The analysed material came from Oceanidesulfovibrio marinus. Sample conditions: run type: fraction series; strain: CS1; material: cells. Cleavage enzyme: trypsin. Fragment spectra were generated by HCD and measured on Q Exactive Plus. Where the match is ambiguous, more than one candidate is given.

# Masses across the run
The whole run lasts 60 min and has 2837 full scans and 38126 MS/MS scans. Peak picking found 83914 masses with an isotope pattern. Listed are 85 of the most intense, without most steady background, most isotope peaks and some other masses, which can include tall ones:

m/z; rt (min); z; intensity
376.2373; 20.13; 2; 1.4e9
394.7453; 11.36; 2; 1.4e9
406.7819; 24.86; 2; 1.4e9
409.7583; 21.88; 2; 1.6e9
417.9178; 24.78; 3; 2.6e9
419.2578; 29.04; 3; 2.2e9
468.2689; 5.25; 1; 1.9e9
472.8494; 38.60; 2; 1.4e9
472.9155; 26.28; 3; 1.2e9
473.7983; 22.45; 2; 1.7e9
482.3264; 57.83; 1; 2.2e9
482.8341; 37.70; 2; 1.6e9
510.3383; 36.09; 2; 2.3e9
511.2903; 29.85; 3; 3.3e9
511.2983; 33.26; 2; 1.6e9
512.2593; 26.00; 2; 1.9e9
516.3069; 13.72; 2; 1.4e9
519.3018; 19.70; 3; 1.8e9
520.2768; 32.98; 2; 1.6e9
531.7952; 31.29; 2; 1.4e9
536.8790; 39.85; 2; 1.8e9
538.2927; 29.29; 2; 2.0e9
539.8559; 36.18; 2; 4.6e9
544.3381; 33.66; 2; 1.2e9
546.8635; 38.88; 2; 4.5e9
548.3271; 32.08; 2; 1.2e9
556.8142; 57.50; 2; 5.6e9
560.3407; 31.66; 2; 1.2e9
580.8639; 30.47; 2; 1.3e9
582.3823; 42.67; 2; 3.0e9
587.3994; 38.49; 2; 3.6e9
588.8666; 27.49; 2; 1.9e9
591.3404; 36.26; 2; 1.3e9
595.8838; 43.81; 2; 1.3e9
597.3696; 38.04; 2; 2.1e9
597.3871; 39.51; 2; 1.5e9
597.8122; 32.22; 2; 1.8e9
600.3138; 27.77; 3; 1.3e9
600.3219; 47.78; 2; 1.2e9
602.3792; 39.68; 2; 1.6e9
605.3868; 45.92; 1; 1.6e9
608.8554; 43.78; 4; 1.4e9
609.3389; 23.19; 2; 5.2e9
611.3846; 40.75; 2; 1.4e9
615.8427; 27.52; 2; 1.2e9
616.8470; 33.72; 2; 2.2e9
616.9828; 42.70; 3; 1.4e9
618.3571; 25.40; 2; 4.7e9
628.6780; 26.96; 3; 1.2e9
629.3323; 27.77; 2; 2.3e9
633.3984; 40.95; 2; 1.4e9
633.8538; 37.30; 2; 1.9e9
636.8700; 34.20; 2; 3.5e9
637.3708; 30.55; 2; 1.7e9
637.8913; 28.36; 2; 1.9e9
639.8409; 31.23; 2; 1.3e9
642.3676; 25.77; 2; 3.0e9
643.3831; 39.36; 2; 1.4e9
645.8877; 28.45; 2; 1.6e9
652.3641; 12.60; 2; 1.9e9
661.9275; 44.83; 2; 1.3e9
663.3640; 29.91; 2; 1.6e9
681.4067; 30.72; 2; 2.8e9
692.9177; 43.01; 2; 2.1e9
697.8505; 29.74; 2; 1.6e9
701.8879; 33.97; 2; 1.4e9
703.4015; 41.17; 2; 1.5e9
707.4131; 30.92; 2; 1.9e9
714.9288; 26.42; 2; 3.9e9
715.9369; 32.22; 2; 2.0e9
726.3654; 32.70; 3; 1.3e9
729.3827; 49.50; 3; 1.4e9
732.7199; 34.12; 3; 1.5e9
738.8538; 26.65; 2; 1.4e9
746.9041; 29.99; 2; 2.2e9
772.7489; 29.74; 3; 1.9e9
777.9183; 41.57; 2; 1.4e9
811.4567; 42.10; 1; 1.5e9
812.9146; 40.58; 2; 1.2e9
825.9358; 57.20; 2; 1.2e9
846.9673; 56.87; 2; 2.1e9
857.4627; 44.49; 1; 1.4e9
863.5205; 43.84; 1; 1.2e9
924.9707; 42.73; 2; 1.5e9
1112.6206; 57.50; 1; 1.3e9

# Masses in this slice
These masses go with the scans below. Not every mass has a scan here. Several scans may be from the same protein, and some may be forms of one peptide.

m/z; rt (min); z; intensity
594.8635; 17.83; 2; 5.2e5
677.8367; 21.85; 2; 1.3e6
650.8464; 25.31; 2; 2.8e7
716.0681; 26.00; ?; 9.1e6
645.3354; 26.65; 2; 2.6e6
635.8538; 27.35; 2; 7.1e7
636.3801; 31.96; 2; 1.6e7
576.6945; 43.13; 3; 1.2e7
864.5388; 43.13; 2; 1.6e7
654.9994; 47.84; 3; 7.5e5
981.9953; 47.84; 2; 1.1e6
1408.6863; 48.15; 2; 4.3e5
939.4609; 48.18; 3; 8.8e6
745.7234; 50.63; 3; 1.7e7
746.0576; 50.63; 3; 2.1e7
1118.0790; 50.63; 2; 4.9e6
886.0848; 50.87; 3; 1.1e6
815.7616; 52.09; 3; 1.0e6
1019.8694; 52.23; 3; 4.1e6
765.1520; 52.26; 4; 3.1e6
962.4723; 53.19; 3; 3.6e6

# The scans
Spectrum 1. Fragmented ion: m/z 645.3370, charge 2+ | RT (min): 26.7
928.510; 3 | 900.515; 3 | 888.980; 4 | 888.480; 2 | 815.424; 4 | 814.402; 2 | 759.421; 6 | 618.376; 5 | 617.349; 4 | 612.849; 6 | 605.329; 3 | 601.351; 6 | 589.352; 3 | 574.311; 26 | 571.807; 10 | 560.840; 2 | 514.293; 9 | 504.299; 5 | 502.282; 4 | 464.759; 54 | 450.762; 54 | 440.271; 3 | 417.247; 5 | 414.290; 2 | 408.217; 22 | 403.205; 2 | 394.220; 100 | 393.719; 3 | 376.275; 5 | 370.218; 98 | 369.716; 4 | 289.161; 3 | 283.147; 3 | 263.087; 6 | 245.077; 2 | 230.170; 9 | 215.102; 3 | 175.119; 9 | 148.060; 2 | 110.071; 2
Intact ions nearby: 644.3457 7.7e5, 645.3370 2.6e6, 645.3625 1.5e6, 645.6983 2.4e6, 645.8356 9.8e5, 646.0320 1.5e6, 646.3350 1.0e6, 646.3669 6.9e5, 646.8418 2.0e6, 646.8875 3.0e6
Interpretation: no peptide assigned

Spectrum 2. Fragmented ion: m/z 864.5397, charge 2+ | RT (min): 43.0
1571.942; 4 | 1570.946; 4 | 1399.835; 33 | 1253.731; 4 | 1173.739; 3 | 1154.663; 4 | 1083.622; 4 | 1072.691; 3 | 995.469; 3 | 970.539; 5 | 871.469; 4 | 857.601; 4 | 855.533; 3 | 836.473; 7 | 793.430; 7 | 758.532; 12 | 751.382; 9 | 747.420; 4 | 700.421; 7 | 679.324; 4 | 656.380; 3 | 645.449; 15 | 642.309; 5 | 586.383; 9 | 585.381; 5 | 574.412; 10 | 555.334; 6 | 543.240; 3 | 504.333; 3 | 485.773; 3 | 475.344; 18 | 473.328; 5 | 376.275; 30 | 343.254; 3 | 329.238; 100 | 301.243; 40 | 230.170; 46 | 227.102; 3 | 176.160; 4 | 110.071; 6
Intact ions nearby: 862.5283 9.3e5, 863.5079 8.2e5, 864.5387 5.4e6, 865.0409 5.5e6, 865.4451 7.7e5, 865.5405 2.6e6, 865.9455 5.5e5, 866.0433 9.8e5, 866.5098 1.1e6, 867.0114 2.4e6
Interpretation: [TMT6plex]-VPETSQVIAVVK[TMT6plex]
Conf.: almost certain
Source protein: Alanine racemase (alr, A0ABX6NIQ9)
Fragment matches:
1571.942; 4 ? | 1570.946; 4 ? | 1399.835; 33 y11 | 1253.731; 4 b10 | 1173.739; 3 y9 | 1154.663; 4 b9 | 1083.622; 4 b8 | 1072.691; 3 y8 | 995.469; 3 ? | 970.539; 5 b7 | 871.469; 4 b6 | 857.601; 4 y6 | 855.533; 3 precursor-H2O++ | 836.473; 7 ? | 793.430; 7 ? | 758.532; 12 y5 | 751.382; 9 ? | 747.420; 4 ? | 700.421; 7 y11++ | 679.324; 4 ? | 656.380; 3 b4 | 645.449; 15 y4 | 642.309; 5 int(PETSQV) | 586.383; 9 ? | 585.381; 5 ? | 574.412; 10 y3 | 555.334; 6 b3 | 543.240; 3 int(PETSQ) | 504.333; 3 ? | 485.773; 3 ? | 475.344; 18 y2 | 473.328; 5 ? | 376.275; 30 y1 | 343.254; 3 ? | 329.238; 100 b1 | 301.243; 40 a1 | 230.170; 46 whole tag | 227.102; 3 int(PE) | 176.160; 4 ? | 110.071; 6 ?

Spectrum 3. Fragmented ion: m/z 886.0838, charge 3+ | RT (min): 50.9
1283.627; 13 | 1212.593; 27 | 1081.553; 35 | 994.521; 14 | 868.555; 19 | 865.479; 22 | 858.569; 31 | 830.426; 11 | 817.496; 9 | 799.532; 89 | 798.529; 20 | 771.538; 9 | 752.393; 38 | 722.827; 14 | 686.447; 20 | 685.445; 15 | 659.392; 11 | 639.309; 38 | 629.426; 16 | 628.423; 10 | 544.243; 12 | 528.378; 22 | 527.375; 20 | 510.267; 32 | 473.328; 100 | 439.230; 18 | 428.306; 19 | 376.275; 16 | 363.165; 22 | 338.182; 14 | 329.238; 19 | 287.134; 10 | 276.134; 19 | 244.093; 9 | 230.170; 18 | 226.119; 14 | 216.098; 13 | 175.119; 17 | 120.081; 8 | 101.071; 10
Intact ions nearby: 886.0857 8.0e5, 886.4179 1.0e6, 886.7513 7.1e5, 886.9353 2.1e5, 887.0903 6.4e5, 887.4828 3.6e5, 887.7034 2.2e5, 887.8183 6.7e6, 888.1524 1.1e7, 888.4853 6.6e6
Interpretation: QFSPQQQNEASQAMSELLEATYR
Conf.: almost certain
Source protein: ABC transporter substrate-binding protein (E8L03_00690, A0ABX6NAA4)
Fragment matches:
1283.627; 13 y11 | 1212.593; 27 y10 | 1081.553; 35 y9 | 994.521; 14 y8 | 868.555; 19 ? | 865.479; 22 y7 | 858.569; 31 ? | 830.426; 11 ? | 817.496; 9 ? | 799.532; 89 ? | 798.529; 20 ? | 771.538; 9 ? | 752.393; 38 y6 | 722.827; 14 ? | 686.447; 20 ? | 685.445; 15 ? | 659.392; 11 ? | 639.309; 38 y5 | 629.426; 16 ? | 628.423; 10 ? | 544.243; 12 ? | 528.378; 22 ? | 527.375; 20 ? | 510.267; 32 y4 | 473.328; 100 ? | 439.230; 18 y3 | 428.306; 19 ? | 376.275; 16 ? | 363.165; 22 b3 | 338.182; 14 y2 | 329.238; 19 ? | 287.134; 10 int(ASQ) | 276.134; 19 b2 | 244.093; 9 ? | 230.170; 18 ? | 226.119; 14 ? | 216.098; 13 ? | 175.119; 17 y1 | 120.081; 8 immonium F | 101.071; 10 a1

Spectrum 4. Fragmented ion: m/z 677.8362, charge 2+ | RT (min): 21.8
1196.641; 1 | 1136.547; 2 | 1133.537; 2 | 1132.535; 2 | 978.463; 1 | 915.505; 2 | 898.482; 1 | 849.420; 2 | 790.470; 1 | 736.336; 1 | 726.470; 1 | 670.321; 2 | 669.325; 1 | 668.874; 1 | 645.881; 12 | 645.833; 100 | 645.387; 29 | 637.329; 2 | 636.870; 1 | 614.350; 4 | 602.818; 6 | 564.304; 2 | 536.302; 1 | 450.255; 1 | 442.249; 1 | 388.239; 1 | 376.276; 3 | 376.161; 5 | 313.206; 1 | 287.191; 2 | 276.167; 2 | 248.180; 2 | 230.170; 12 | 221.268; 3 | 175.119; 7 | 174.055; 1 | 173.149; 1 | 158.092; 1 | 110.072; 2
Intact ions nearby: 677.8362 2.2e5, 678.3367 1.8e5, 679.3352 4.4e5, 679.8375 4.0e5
Interpretation: [TMT6plex]-M[Oxidation]ELTNGAW[Dioxidation]R
Conf.: about even
Source protein: ABC transporter substrate-binding protein (E8L03_00690, A0ABX6NAA4), if the peptide is right
Fragment matches:
1196.641; 1 ? | 1136.547; 2 ? | 1133.537; 2 ? | 1132.535; 2 ? | 978.463; 1 y8 | 915.505; 2 ? | 898.482; 1 b7-CH4SO | 849.420; 2 y7 | 790.470; 1 ? | 736.336; 1 y6 | 726.470; 1 ? | 670.321; 2 ? | 669.325; 1 precursor-NH3++ | 668.874; 1 ? | 645.881; 12 ? | 645.833; 100 precursor-CH4SO++ | 645.387; 29 ? | 637.329; 2 ? | 636.870; 1 ? | 614.350; 4 ? | 602.818; 6 ? | 564.304; 2 ? | 536.302; 1 ? | 450.255; 1 ? | 442.249; 1 b2-CH4SO | 388.239; 1 ? | 376.276; 3 ? | 376.161; 5 y2-NH3 | 313.206; 1 ? | 287.191; 2 ? | 276.167; 2 ? | 248.180; 2 ? | 230.170; 12 whole tag | 221.268; 3 ? | 175.119; 7 y1 | 174.055; 1 ? | 173.149; 1 ? | 158.092; 1 y1-NH3 | 110.072; 2 ?

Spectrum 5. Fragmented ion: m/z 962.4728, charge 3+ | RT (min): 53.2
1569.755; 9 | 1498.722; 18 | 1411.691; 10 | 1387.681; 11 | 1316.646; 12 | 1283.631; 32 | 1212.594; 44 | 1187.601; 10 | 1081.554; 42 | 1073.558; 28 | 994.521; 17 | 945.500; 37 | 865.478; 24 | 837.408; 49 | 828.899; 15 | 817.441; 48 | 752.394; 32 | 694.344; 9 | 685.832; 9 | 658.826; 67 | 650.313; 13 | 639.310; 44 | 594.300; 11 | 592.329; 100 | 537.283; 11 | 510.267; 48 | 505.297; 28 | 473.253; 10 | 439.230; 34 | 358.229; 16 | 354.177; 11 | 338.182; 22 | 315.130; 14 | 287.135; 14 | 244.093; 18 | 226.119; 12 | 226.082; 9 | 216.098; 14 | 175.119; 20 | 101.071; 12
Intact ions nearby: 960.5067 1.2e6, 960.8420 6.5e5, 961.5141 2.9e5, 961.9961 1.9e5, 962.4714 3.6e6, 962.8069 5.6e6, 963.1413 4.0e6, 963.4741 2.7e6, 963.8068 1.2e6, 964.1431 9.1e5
Relative to scan 3, this peptide measures about 229.17 Da heavier. The peaks in common include scan 3's y4, y5, y6, y7, y8, y9, y10 and y11. Moved by the same mass: that scan's b2 to 505.297, b3 to 592.329.
Interpretation: [TMT6plex]-QFSPQQQNEASQAMSELLEATYR
Conf.: almost certain
Source protein: ABC transporter substrate-binding protein (E8L03_00690, A0ABX6NAA4)
Fragment matches:
1569.755; 9 y14 | 1498.722; 18 y13 | 1411.691; 10 y12 | 1387.681; 11 b10 | 1316.646; 12 b9 | 1283.631; 32 y11 | 1212.594; 44 y10 | 1187.601; 10 b8 | 1081.554; 42 y9 | 1073.558; 28 b7 | 994.521; 17 y8 | 945.500; 37 b6 | 865.478; 24 y7 | 837.408; 49 ? | 828.899; 15 ? | 817.441; 48 b5 | 752.394; 32 y6 | 694.344; 9 ? | 685.832; 9 ? | 658.826; 67 ? | 650.313; 13 ? | 639.310; 44 y5 | 594.300; 11 ? | 592.329; 100 b3 | 537.283; 11 ? | 510.267; 48 y4 | 505.297; 28 b2 | 473.253; 10 ? | 439.230; 34 y3 | 358.229; 16 b1 | 354.177; 11 int(PQQ) | 338.182; 22 y2 | 315.130; 14 int(NEA) | 287.135; 14 int(ASQ) | 244.093; 18 int(NE) | 226.119; 12 int(PQ) | 226.082; 9 int(NE-H2O) | 216.098; 14 int(SQ) | 175.119; 20 y1 | 101.071; 12 immonium Q

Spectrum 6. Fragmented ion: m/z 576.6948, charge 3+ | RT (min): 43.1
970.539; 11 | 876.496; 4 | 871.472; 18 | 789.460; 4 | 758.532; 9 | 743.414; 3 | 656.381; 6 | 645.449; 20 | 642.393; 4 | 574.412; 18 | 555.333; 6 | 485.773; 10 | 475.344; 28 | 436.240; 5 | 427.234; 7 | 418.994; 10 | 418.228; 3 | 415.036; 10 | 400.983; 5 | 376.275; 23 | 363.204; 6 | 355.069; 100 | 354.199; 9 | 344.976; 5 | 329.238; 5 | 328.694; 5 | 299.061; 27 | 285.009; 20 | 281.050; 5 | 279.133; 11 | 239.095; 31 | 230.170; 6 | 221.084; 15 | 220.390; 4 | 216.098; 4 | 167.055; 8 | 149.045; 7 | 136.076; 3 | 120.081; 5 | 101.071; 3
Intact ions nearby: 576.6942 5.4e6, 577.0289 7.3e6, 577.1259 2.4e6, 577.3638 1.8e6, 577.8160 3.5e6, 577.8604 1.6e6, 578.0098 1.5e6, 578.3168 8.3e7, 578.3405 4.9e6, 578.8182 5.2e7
The same neutral mass as scan 2, in a different charge state and at about the same time. The peaks in common include scan 2's b4, b6, b7, y1, y2, y3, y4 and y5.
Interpretation: [TMT6plex]-VPETSQVIAVVK[TMT6plex]
Conf.: almost certain
Source protein: Alanine racemase (alr, A0ABX6NIQ9)
Fragment matches:
970.539; 11 b7 | 876.496; 4 ? | 871.472; 18 b6 | 789.460; 4 ? | 758.532; 9 y5 | 743.414; 3 b5 | 656.381; 6 b4 | 645.449; 20 y4 | 642.393; 4 ? | 574.412; 18 y3 | 555.333; 6 b3 | 485.773; 10 ? | 475.344; 28 y2 | 436.240; 5 ? | 427.234; 7 ? | 418.994; 10 ? | 418.228; 3 ? | 415.036; 10 ? | 400.983; 5 ? | 376.275; 23 y1 | 363.204; 6 ? | 355.069; 100 ? | 354.199; 9 ? | 344.976; 5 ? | 329.238; 5 b1 | 328.694; 5 ? | 299.061; 27 ? | 285.009; 20 ? | 281.050; 5 ? | 279.133; 11 ? | 239.095; 31 ? | 230.170; 6 whole tag | 221.084; 15 ? | 220.390; 4 ? | 216.098; 4 ? | 167.055; 8 ? | 149.045; 7 ? | 136.076; 3 ? | 120.081; 5 ? | 101.071; 3 immonium Q

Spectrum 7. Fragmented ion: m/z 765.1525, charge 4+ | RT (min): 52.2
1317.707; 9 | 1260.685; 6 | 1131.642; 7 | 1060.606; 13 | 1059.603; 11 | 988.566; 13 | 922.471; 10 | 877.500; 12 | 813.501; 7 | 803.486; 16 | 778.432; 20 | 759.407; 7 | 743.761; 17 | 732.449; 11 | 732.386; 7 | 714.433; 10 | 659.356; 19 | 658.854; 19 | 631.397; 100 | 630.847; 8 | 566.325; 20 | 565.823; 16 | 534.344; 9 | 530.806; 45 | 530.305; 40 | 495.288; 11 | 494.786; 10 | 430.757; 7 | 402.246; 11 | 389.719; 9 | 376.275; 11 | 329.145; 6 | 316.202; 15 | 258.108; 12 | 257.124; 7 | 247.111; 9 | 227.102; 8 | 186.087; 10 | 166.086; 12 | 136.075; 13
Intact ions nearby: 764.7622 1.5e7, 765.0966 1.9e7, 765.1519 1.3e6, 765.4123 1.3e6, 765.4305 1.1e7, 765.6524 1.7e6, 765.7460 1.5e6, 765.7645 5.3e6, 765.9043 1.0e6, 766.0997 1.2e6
Interpretation: [TMT6plex]-ESLEAYPEYVALFPVAESDADK[TMT6plex]R
Conf.: about even
Source protein: Vitamin K epoxide reductase family protein (E8L03_14735, A0ABX6NK79), if the peptide is right
Fragment matches:
1317.707; 9 ? | 1260.685; 6 ? | 1131.642; 7 ? | 1060.606; 13 ? | 1059.603; 11 ? | 988.566; 13 ? | 922.471; 10 b6 | 877.500; 12 ? | 813.501; 7 ? | 803.486; 16 ? | 778.432; 20 ? | 759.407; 7 b5 | 743.761; 17 ? | 732.449; 11 ? | 732.386; 7 y11++ | 714.433; 10 ? | 659.356; 19 y10++ isotope | 658.854; 19 y10++ | 631.397; 100 ? | 630.847; 8 ? | 566.325; 20 ? | 565.823; 16 ? | 534.344; 9 ? | 530.806; 45 ? | 530.305; 40 ? | 495.288; 11 ? | 494.786; 10 ? | 430.757; 7 ? | 402.246; 11 ? | 389.719; 9 ? | 376.275; 11 ? | 329.145; 6 ? | 316.202; 15 ? | 258.108; 12 ? | 257.124; 7 ? | 247.111; 9 ? | 227.102; 8 ? | 186.087; 10 ? | 166.086; 12 ? | 136.075; 13 immonium Y
Probable co-eluting peptide: [TMT6plex]-FLELAGQAAEGVVM[Oxidation]PGTK[TMT6plex] (3+), giving 376.275 y1 | 534.344 y3 | 631.397 y4 | 732.449 b4 | 778.432 y5 | 803.486 b5 | 877.500 y6 | 988.566 b7 | 1059.603 b8

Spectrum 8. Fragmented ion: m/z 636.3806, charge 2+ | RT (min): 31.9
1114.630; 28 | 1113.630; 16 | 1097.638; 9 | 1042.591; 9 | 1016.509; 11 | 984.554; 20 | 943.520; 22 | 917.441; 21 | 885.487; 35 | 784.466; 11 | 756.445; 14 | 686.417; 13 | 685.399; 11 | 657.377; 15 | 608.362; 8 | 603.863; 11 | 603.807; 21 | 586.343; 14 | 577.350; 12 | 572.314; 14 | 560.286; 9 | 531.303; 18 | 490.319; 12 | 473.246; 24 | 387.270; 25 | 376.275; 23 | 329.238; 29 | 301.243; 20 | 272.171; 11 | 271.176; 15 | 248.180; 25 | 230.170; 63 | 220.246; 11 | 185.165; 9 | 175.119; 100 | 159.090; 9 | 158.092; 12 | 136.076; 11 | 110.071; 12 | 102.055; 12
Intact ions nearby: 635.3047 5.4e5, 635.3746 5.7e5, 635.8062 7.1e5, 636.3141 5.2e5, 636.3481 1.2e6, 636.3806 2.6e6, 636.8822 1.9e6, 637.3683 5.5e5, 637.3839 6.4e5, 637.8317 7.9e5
Interpretation: [TMT6plex]-VQEAVEVIR
Conf.: almost certain
Source protein: Purine nucleoside phosphorylase (E8L03_05475, A0ABX6NCV3)
Fragment matches:
1114.630; 28 ? | 1113.630; 16 ? | 1097.638; 9 b8 | 1042.591; 9 ? | 1016.509; 11 ? | 984.554; 20 b7 | 943.520; 22 y8 | 917.441; 21 ? | 885.487; 35 b6 | 784.466; 11 ? | 756.445; 14 b5 | 686.417; 13 y6 | 685.399; 11 ? | 657.377; 15 b4 | 608.362; 8 ? | 603.863; 11 ? | 603.807; 21 ? | 586.343; 14 b3 | 577.350; 12 ? | 572.314; 14 ? | 560.286; 9 ? | 531.303; 18 ? | 490.319; 12 ? | 473.246; 24 ? | 387.270; 25 y3 | 376.275; 23 ? | 329.238; 29 b1 | 301.243; 20 a1 | 272.171; 11 ? | 271.176; 15 y2-NH3 | 248.180; 25 ? | 230.170; 63 whole tag | 220.246; 11 ? | 185.165; 9 ? | 175.119; 100 y1 | 159.090; 9 ? | 158.092; 12 y1-NH3 | 136.076; 11 ? | 110.071; 12 ? | 102.055; 12 immonium E

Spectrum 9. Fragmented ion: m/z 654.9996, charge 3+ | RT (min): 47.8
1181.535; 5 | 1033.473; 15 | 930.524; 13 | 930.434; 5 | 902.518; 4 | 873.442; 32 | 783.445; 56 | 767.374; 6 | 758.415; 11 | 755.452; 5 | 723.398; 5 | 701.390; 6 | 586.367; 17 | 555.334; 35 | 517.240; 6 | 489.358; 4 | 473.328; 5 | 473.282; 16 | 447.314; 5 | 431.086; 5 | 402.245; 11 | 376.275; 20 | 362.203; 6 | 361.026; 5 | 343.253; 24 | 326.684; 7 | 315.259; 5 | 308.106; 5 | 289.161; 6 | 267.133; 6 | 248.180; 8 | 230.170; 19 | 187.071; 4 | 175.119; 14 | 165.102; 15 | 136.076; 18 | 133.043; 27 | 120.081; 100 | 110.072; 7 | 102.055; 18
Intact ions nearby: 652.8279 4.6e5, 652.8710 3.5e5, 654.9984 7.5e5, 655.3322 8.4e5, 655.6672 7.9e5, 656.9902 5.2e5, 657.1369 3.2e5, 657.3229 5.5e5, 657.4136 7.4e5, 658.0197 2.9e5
Interpretation: [TMT6plex]-LPDVEFC[Carbamidomethyl]N[Deamidated]GDLALNR
Conf.: almost certain
Source protein: Aminopeptidase P family protein (E8L03_02305, A0ABX6NB64)
Fragment matches:
1181.535; 5 ? | 1033.473; 15 y9 | 930.524; 13 ? | 930.434; 5 ? | 902.518; 4 ? | 873.442; 32 y8 | 783.445; 56 b5 | 767.374; 6 ? | 758.415; 11 y7 | 755.452; 5 a5 | 723.398; 5 ? | 701.390; 6 y6 | 586.367; 17 y5 | 555.334; 35 b3 | 517.240; 6 y9++ | 489.358; 4 ? | 473.328; 5 ? | 473.282; 16 y4 | 447.314; 5 ? | 431.086; 5 ? | 402.245; 11 y3 | 376.275; 20 ? | 362.203; 6 ? | 361.026; 5 ? | 343.253; 24 b1 | 326.684; 7 ? | 315.259; 5 a1 | 308.106; 5 int(FC[Carbamidomethyl]) | 289.161; 6 y2 | 267.133; 6 ? | 248.180; 8 ? | 230.170; 19 whole tag | 187.071; 4 ? | 175.119; 14 y1 | 165.102; 15 ? | 136.076; 18 ? | 133.043; 27 immonium C(cam) | 120.081; 100 immonium F | 110.072; 7 ? | 102.055; 18 immonium E

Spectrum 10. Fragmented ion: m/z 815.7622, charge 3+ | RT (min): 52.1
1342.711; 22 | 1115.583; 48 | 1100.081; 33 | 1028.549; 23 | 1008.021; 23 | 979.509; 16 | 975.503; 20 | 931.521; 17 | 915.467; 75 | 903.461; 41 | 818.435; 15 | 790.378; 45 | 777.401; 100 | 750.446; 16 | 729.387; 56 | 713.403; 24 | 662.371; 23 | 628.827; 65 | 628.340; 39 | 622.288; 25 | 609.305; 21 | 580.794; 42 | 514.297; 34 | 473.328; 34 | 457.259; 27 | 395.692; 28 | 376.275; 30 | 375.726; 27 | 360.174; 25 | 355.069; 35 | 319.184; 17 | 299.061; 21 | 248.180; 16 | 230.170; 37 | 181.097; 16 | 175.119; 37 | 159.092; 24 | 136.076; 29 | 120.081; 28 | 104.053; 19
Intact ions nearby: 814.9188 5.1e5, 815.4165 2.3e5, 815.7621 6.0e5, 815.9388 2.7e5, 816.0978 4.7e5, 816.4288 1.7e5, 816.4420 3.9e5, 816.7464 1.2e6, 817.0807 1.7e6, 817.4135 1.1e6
Interpretation: [TMT6plex]-IM[Oxidation]TADPTQGGLSLWTNPLER
Conf.: almost certain
Source protein: Uncharacterized protein (E8L03_02255, A0ABX6NBU6)
Fragment matches:
1342.711; 22 y12 | 1115.583; 48 y9 | 1100.081; 33 ? | 1028.549; 23 y8 | 1008.021; 23 ? | 979.509; 16 ? | 975.503; 20 b7 | 931.521; 17 ? | 915.467; 75 y7 | 903.461; 41 ? | 818.435; 15 ? | 790.378; 45 ? | 777.401; 100 b5 | 750.446; 16 ? | 729.387; 56 y6 | 713.403; 24 b5-CH4SO | 662.371; 23 b4 | 628.827; 65 ? | 628.340; 39 y5 | 622.288; 25 ? | 609.305; 21 ? | 580.794; 42 ? | 514.297; 34 y4 | 473.328; 34 ? | 457.259; 27 ? | 395.692; 28 ? | 376.275; 30 ? | 375.726; 27 ? | 360.174; 25 ? | 355.069; 35 ? | 319.184; 17 ? | 299.061; 21 ? | 248.180; 16 ? | 230.170; 37 whole tag | 181.097; 16 ? | 175.119; 37 y1 | 159.092; 24 immonium W | 136.076; 29 ? | 120.081; 28 ? | 104.053; 19 immonium M

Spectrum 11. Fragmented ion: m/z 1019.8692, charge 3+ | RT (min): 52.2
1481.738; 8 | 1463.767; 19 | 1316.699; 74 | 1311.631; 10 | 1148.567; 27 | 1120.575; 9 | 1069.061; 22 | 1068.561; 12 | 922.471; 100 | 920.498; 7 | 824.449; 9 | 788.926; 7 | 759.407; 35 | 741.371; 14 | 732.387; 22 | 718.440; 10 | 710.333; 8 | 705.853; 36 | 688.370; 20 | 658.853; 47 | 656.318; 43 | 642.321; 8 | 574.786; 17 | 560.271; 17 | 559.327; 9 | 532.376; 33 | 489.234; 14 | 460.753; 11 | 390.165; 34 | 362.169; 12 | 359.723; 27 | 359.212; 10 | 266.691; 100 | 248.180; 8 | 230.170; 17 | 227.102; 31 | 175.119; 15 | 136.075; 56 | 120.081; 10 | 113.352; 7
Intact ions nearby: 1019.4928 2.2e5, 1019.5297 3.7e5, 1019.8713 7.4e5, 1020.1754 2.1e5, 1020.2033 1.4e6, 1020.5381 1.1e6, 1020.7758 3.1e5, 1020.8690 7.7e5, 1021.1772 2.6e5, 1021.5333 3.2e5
Interpretation: [TMT6plex]-ESLEAYPEYVALFPVAESDADK[TMT6plex]R
Conf.: almost certain
Source protein: Vitamin K epoxide reductase family protein (E8L03_14735, A0ABX6NK79)
Fragment matches:
1481.738; 8 b11 | 1463.767; 19 y11 | 1316.699; 74 y10 | 1311.631; 10 b9 | 1148.567; 27 b8 | 1120.575; 9 y8 | 1069.061; 22 y17++ isotope | 1068.561; 12 y17++ | 922.471; 100 b6 | 920.498; 7 y6 | 824.449; 9 y13++ | 788.926; 7 y12++ | 759.407; 35 b5 | 741.371; 14 ? | 732.387; 22 y11++ | 718.440; 10 y4 | 710.333; 8 ? | 705.853; 36 ? | 688.370; 20 b4 | 658.853; 47 y10++ | 656.318; 43 ? | 642.321; 8 ? | 574.786; 17 ? | 560.271; 17 int(PEYVA) | 559.327; 9 b3 | 532.376; 33 y2 | 489.234; 14 int(PEYV) | 460.753; 11 y6++ | 390.165; 34 int(YPE) | 362.169; 12 ? | 359.723; 27 y4++ | 359.212; 10 b1 | 266.691; 100 y2++ | 248.180; 8 ? | 230.170; 17 whole tag | 227.102; 31 int(PE) | 175.119; 15 y1 | 136.075; 56 immonium Y | 120.081; 10 immonium F | 113.352; 7 ?

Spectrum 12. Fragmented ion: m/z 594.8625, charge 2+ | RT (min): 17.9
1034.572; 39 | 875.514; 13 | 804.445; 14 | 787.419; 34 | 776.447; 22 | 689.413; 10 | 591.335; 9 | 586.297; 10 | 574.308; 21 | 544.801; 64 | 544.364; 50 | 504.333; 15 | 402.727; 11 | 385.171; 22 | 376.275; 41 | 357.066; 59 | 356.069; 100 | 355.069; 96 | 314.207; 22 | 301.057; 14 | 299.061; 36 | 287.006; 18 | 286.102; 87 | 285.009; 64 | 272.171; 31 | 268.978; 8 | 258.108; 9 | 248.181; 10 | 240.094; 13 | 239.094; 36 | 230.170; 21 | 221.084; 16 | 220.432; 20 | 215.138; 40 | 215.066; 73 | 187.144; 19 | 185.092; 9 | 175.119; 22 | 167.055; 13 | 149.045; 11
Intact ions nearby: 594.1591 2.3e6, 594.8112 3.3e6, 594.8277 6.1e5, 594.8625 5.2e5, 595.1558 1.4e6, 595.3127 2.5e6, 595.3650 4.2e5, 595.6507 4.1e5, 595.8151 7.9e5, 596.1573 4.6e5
Interpretation: TLVVSNAQK[TMT6plex]
Conf.: highly likely
Source protein: ABC transporter substrate-binding protein (E8L03_00690, A0ABX6NAA4)
Fragment matches:
1034.572; 39 ? | 875.514; 13 y6 | 804.445; 14 ? | 787.419; 34 ? | 776.447; 22 y5 | 689.413; 10 y4 | 591.335; 9 ? | 586.297; 10 ? | 574.308; 21 ? | 544.801; 64 ? | 544.364; 50 ? | 504.333; 15 y2 | 402.727; 11 ? | 385.171; 22 ? | 376.275; 41 y1 | 357.066; 59 ? | 356.069; 100 ? | 355.069; 96 ? | 314.207; 22 b3 | 301.057; 14 ? | 299.061; 36 ? | 287.006; 18 ? | 286.102; 87 ? | 285.009; 64 ? | 272.171; 31 ? | 268.978; 8 ? | 258.108; 9 ? | 248.181; 10 ? | 240.094; 13 ? | 239.094; 36 ? | 230.170; 21 whole tag | 221.084; 16 ? | 220.432; 20 ? | 215.138; 40 b2 | 215.066; 73 ? | 187.144; 19 a2 | 185.092; 9 ? | 175.119; 22 ? | 167.055; 13 ? | 149.045; 11 ?

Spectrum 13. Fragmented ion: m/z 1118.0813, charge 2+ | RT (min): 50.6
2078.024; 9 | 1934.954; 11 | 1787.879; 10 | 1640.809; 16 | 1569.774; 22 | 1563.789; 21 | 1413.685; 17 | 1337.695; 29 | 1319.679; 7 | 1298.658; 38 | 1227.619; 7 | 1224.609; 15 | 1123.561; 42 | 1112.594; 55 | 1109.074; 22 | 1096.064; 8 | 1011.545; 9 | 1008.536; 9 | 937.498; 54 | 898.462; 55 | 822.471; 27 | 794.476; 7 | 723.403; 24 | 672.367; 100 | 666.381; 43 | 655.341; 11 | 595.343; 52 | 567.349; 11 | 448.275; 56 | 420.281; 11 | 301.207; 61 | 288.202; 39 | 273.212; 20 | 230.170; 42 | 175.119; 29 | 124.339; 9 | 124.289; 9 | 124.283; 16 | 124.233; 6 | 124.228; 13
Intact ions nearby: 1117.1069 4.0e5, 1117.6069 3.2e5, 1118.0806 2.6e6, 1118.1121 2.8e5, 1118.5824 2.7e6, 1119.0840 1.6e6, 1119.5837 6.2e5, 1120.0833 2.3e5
Interpretation: [TMT6plex]-AFFAGVDADTLPEPGTELR
Conf.: almost certain
Source protein: Vitamin K epoxide reductase family protein (E8L03_14735, A0ABX6NK79)
Fragment matches:
2078.024; 9 ? | 1934.954; 11 y18 | 1787.879; 10 y17 | 1640.809; 16 y16 | 1569.774; 22 y15 | 1563.789; 21 b13 | 1413.685; 17 y13 | 1337.695; 29 b11 | 1319.679; 7 b11-H2O | 1298.658; 38 y12 | 1227.619; 7 y11 | 1224.609; 15 b10 | 1123.561; 42 b9 | 1112.594; 55 y10 | 1109.074; 22 precursor-H2O++ | 1096.064; 8 ? | 1011.545; 9 y9 | 1008.536; 9 b8 | 937.498; 54 b7 | 898.462; 55 y8 | 822.471; 27 b6 | 794.476; 7 a6 | 723.403; 24 b5 | 672.367; 100 y6 | 666.381; 43 b4 | 655.341; 11 y6-NH3 | 595.343; 52 b3 | 567.349; 11 a3 | 448.275; 56 b2 | 420.281; 11 a2 | 301.207; 61 b1 | 288.202; 39 y2 | 273.212; 20 a1 | 230.170; 42 whole tag | 175.119; 29 y1 | 124.339; 9 ? | 124.289; 9 ? | 124.283; 16 ? | 124.233; 6 ? | 124.228; 13 ?

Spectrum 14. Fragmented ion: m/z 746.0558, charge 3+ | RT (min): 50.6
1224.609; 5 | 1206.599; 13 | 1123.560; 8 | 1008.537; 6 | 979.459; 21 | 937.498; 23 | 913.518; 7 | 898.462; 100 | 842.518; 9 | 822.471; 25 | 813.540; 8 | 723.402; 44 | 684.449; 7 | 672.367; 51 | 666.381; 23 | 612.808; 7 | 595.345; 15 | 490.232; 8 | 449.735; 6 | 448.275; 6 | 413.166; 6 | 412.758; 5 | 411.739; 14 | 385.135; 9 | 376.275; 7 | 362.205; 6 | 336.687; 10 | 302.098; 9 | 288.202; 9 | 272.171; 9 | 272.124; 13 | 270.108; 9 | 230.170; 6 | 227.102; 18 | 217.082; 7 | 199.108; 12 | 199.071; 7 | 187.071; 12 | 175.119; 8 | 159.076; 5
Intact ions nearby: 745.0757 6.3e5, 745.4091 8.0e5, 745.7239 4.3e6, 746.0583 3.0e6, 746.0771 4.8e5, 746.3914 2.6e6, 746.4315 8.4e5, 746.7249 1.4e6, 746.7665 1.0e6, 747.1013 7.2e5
Interpretation: [TMT6plex]-AFFAGVDADTLPEPGTELR as its M+1 isotope
Conf.: almost certain
Source protein: Vitamin K epoxide reductase family protein (E8L03_14735, A0ABX6NK79)
Fragment matches:
1224.609; 5 b10 | 1206.599; 13 b10-H2O | 1123.560; 8 b9 | 1008.537; 6 b8 | 979.459; 21 ? | 937.498; 23 b7 | 913.518; 7 ? | 898.462; 100 y8 | 842.518; 9 ? | 822.471; 25 b6 | 813.540; 8 ? | 723.402; 44 b5 | 684.449; 7 ? | 672.367; 51 y6 | 666.381; 23 b4 | 612.808; 7 ? | 595.345; 15 b3 | 490.232; 8 ? | 449.735; 6 y8++ | 448.275; 6 b2 | 413.166; 6 ? | 412.758; 5 ? | 411.739; 14 ? | 385.135; 9 ? | 376.275; 7 ? | 362.205; 6 ? | 336.687; 10 y6++ | 302.098; 9 int(DAD) | 288.202; 9 y2 | 272.171; 9 ? | 272.124; 13 int(GVD) | 270.108; 9 ? | 230.170; 6 whole tag | 227.102; 18 int(PE) | 217.082; 7 int(DT) | 199.108; 12 int(PE-CO) | 199.071; 7 int(DT-H2O) | 187.071; 12 int(DA) | 175.119; 8 y1 | 159.076; 5 int(GT)

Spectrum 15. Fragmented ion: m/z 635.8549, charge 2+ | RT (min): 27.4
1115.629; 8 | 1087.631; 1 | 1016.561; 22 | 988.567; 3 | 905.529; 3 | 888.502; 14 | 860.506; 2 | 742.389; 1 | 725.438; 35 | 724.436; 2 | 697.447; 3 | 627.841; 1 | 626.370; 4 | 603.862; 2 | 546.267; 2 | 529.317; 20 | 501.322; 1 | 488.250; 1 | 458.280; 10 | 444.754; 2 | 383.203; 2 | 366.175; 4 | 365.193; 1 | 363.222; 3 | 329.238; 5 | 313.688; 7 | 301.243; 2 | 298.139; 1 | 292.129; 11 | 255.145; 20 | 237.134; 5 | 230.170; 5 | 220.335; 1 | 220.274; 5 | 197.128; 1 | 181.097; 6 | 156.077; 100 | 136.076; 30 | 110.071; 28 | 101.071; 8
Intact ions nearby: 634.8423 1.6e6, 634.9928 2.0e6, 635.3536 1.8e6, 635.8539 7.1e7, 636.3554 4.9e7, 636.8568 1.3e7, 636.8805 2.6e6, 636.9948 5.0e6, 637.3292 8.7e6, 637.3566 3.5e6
Interpretation: [TMT6plex]-VEAPVYQVH
Conf.: almost certain
Source protein: Alanine racemase (alr, A0ABX6NIQ9)
Fragment matches:
1115.629; 8 b8 | 1087.631; 1 a8 | 1016.561; 22 b7 | 988.567; 3 a7 | 905.529; 3 ? | 888.502; 14 b6 | 860.506; 2 a6 | 742.389; 1 y6 | 725.438; 35 b5 | 724.436; 2 ? | 697.447; 3 a5 | 627.841; 1 ? | 626.370; 4 b4 | 603.862; 2 ? | 546.267; 2 y4 | 529.317; 20 b3 | 501.322; 1 a3 | 488.250; 1 int(PVYQ) | 458.280; 10 b2 | 444.754; 2 ? | 383.203; 2 y3 | 366.175; 4 y3-NH3 | 365.193; 1 y3-H2O | 363.222; 3 ? | 329.238; 5 b1 | 313.688; 7 ? | 301.243; 2 a1 | 298.139; 1 int(EAP) | 292.129; 11 int(YQ) | 255.145; 20 y2 | 237.134; 5 y2-H2O | 230.170; 5 whole tag | 220.335; 1 ? | 220.274; 5 ? | 197.128; 1 int(PV) | 181.097; 6 ? | 156.077; 100 y1 | 136.076; 30 immonium Y | 110.071; 28 immonium H | 101.071; 8 immonium Q

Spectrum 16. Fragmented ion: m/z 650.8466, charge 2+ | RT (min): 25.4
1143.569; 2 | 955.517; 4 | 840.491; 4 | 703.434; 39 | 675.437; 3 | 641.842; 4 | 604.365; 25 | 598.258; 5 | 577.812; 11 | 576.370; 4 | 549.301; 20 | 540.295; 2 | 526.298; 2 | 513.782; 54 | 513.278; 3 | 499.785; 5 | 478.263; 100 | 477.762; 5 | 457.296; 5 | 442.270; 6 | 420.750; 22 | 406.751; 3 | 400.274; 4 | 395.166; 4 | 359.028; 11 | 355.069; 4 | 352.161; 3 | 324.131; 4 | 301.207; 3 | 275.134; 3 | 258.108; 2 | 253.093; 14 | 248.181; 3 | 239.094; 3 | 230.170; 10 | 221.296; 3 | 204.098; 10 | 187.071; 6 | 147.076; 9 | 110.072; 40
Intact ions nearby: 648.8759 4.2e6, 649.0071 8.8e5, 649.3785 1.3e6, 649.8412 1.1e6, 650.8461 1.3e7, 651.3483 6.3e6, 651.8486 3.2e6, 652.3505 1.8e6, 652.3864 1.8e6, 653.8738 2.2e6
Interpretation: [TMT6plex]-AVGFVHDAAGQ
Conf.: almost certain
Source protein: Uncharacterized protein (E8L03_02255, A0ABX6NBU6)
Fragment matches:
1143.569; 2 ? | 955.517; 4 b7 | 840.491; 4 b6 | 703.434; 39 b5 | 675.437; 3 a5 | 641.842; 4 precursor-H2O++ | 604.365; 25 b4 | 598.258; 5 y6 | 577.812; 11 b10++ | 576.370; 4 a4 | 549.301; 20 b9++ | 540.295; 2 b9-H2O++ | 526.298; 2 ? | 513.782; 54 b8++ | 513.278; 3 ? | 499.785; 5 ? | 478.263; 100 b7++ | 477.762; 5 ? | 457.296; 5 b3 | 442.270; 6 ? | 420.750; 22 b6++ | 406.751; 3 ? | 400.274; 4 b2 | 395.166; 4 int(HDAA) | 359.028; 11 ? | 355.069; 4 ? | 352.161; 3 int(VHD) | 324.131; 4 int(HDA) | 301.207; 3 b1 | 275.134; 3 y3 | 258.108; 2 y3-NH3 | 253.093; 14 int(HD) | 248.181; 3 ? | 239.094; 3 ? | 230.170; 10 whole tag | 221.296; 3 ? | 204.098; 10 y2 | 187.071; 6 y2-NH3 | 147.076; 9 y1 | 110.072; 40 immonium H

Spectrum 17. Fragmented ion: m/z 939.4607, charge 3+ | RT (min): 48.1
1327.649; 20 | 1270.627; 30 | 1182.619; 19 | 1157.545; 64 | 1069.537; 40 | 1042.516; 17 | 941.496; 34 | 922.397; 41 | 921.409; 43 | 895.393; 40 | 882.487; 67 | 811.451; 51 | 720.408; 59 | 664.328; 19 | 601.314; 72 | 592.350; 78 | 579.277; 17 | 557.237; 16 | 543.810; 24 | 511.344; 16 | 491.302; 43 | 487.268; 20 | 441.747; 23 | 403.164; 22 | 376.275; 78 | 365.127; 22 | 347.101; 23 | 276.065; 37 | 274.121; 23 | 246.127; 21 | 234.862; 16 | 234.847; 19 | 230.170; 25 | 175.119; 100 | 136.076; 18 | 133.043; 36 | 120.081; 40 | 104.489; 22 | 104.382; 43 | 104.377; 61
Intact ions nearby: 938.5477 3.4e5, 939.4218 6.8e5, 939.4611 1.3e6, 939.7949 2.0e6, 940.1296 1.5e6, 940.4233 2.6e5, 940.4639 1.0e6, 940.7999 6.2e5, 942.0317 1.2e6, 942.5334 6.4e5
Interpretation: [TMT6plex]-QNEPLAC[Carbamidomethyl]DIGFC[Carbamidomethyl]LEGYQTDK[TMT6plex]
Conf.: almost certain
Source protein: Aminopeptidase P family protein (E8L03_02305, A0ABX6NB64)
Fragment matches:
1327.649; 20 b10 | 1270.627; 30 b9 | 1182.619; 19 y8 | 1157.545; 64 b8 | 1069.537; 40 y7 | 1042.516; 17 b7 | 941.496; 34 ? | 922.397; 41 ? | 921.409; 43 ? | 895.393; 40 ? | 882.487; 67 b6 | 811.451; 51 b5 | 720.408; 59 y4 | 664.328; 19 ? | 601.314; 72 b3 | 592.350; 78 y3 | 579.277; 17 ? | 557.237; 16 int(PLAC[Carbamidomethyl]D) | 543.810; 24 ? | 511.344; 16 ? | 491.302; 43 y2 | 487.268; 20 ? | 441.747; 23 ? | 403.164; 22 int(C[Carbamidomethyl]LE) | 376.275; 78 y1 | 365.127; 22 int(GFC[Carbamidomethyl]) | 347.101; 23 int(AC[Carbamidomethyl]D) | 276.065; 37 int(C[Carbamidomethyl]D) | 274.121; 23 int(C[Carbamidomethyl]L) | 246.127; 21 int(C[Carbamidomethyl]L-CO) | 234.862; 16 ? | 234.847; 19 ? | 230.170; 25 whole tag | 175.119; 100 ? | 136.076; 18 immonium Y | 133.043; 36 immonium C(cam) | 120.081; 40 immonium F | 104.489; 22 ? | 104.382; 43 ? | 104.377; 61 ?

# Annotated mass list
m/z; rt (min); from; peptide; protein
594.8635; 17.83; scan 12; TLVVSNAQK[TMT6plex]; ABC transporter substrate-binding protein (A0ABX6NAA4)
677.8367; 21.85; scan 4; [TMT6plex]-M[Oxidation]ELTNGAW[Dioxidation]R (only a guess); ABC transporter substrate-binding protein (A0ABX6NAA4), if the peptide is right
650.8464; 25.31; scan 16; [TMT6plex]-AVGFVHDAAGQ; Uncharacterized protein (A0ABX6NBU6)
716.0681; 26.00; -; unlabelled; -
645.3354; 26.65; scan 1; unlabelled; -
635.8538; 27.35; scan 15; [TMT6plex]-VEAPVYQVH; alr
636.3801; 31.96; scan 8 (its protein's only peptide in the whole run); [TMT6plex]-VQEAVEVIR; Purine nucleoside phosphorylase (A0ABX6NCV3) (rests on one peptide)
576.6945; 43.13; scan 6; [TMT6plex]-VPETSQVIAVVK[TMT6plex]; alr
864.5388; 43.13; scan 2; [TMT6plex]-VPETSQVIAVVK[TMT6plex]; alr
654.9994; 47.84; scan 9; [TMT6plex]-LPDVEFC[Carbamidomethyl]N[Deamidated]GDLALNR; Aminopeptidase P family protein (A0ABX6NB64)
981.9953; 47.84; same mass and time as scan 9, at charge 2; [TMT6plex]-LPDVEFC[Carbamidomethyl]N[Deamidated]GDLALNR; Aminopeptidase P family protein (A0ABX6NB64)
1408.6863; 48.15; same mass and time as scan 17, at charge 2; [TMT6plex]-QNEPLAC[Carbamidomethyl]DIGFC[Carbamidomethyl]LEGYQTDK[TMT6plex]; Aminopeptidase P family protein (A0ABX6NB64)
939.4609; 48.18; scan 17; [TMT6plex]-QNEPLAC[Carbamidomethyl]DIGFC[Carbamidomethyl]LEGYQTDK[TMT6plex]; Aminopeptidase P family protein (A0ABX6NB64)
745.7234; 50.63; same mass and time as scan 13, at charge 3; [TMT6plex]-AFFAGVDADTLPEPGTELR; Vitamin K epoxide reductase family protein (A0ABX6NK79)
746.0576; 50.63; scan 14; [TMT6plex]-AFFAGVDADTLPEPGTELR as its M+1 isotope; Vitamin K epoxide reductase family protein (A0ABX6NK79)
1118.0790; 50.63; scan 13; [TMT6plex]-AFFAGVDADTLPEPGTELR; Vitamin K epoxide reductase family protein (A0ABX6NK79)
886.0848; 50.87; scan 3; QFSPQQQNEASQAMSELLEATYR; ABC transporter substrate-binding protein (A0ABX6NAA4)
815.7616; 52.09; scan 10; [TMT6plex]-IM[Oxidation]TADPTQGGLSLWTNPLER; Uncharacterized protein (A0ABX6NBU6)
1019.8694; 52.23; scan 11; [TMT6plex]-ESLEAYPEYVALFPVAESDADK[TMT6plex]R; Vitamin K epoxide reductase family protein (A0ABX6NK79)
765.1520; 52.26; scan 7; [TMT6plex]-ESLEAYPEYVALFPVAESDADK[TMT6plex]R (uncertain); Vitamin K epoxide reductase family protein (A0ABX6NK79), if the peptide is right
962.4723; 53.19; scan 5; [TMT6plex]-QFSPQQQNEASQAMSELLEATYR; ABC transporter substrate-binding protein (A0ABX6NAA4)

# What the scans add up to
- Scans 2, 6 and 15: 2 peptides of Alanine racemase (alr, A0ABX6NIQ9). These scans cover residues 28-39 and 258-266 of its 396 residues.
- Scans 3, 5 and 12: 2 peptides of ABC transporter substrate-binding protein (E8L03_00690, A0ABX6NAA4). These scans cover residues 85-107 and 135-143 of its 204 residues. Scan 4 may belong here too.
- Scans 9 and 17: 2 peptides of Aminopeptidase P family protein (E8L03_02305, A0ABX6NB64). These scans cover residues 126-140 and 247-266 of its 406 residues.
- Scans 10 and 16: 2 peptides of Uncharacterized protein (E8L03_02255, A0ABX6NBU6). These scans cover residues 100-119 and 136-146 of its 146 residues.
- Scans 11, 13 and 14: 2 peptides of Vitamin K epoxide reductase family protein (E8L03_14735, A0ABX6NK79). These scans cover residues 187-209 and 230-248 of its 359 residues. Scan 7 may belong here too.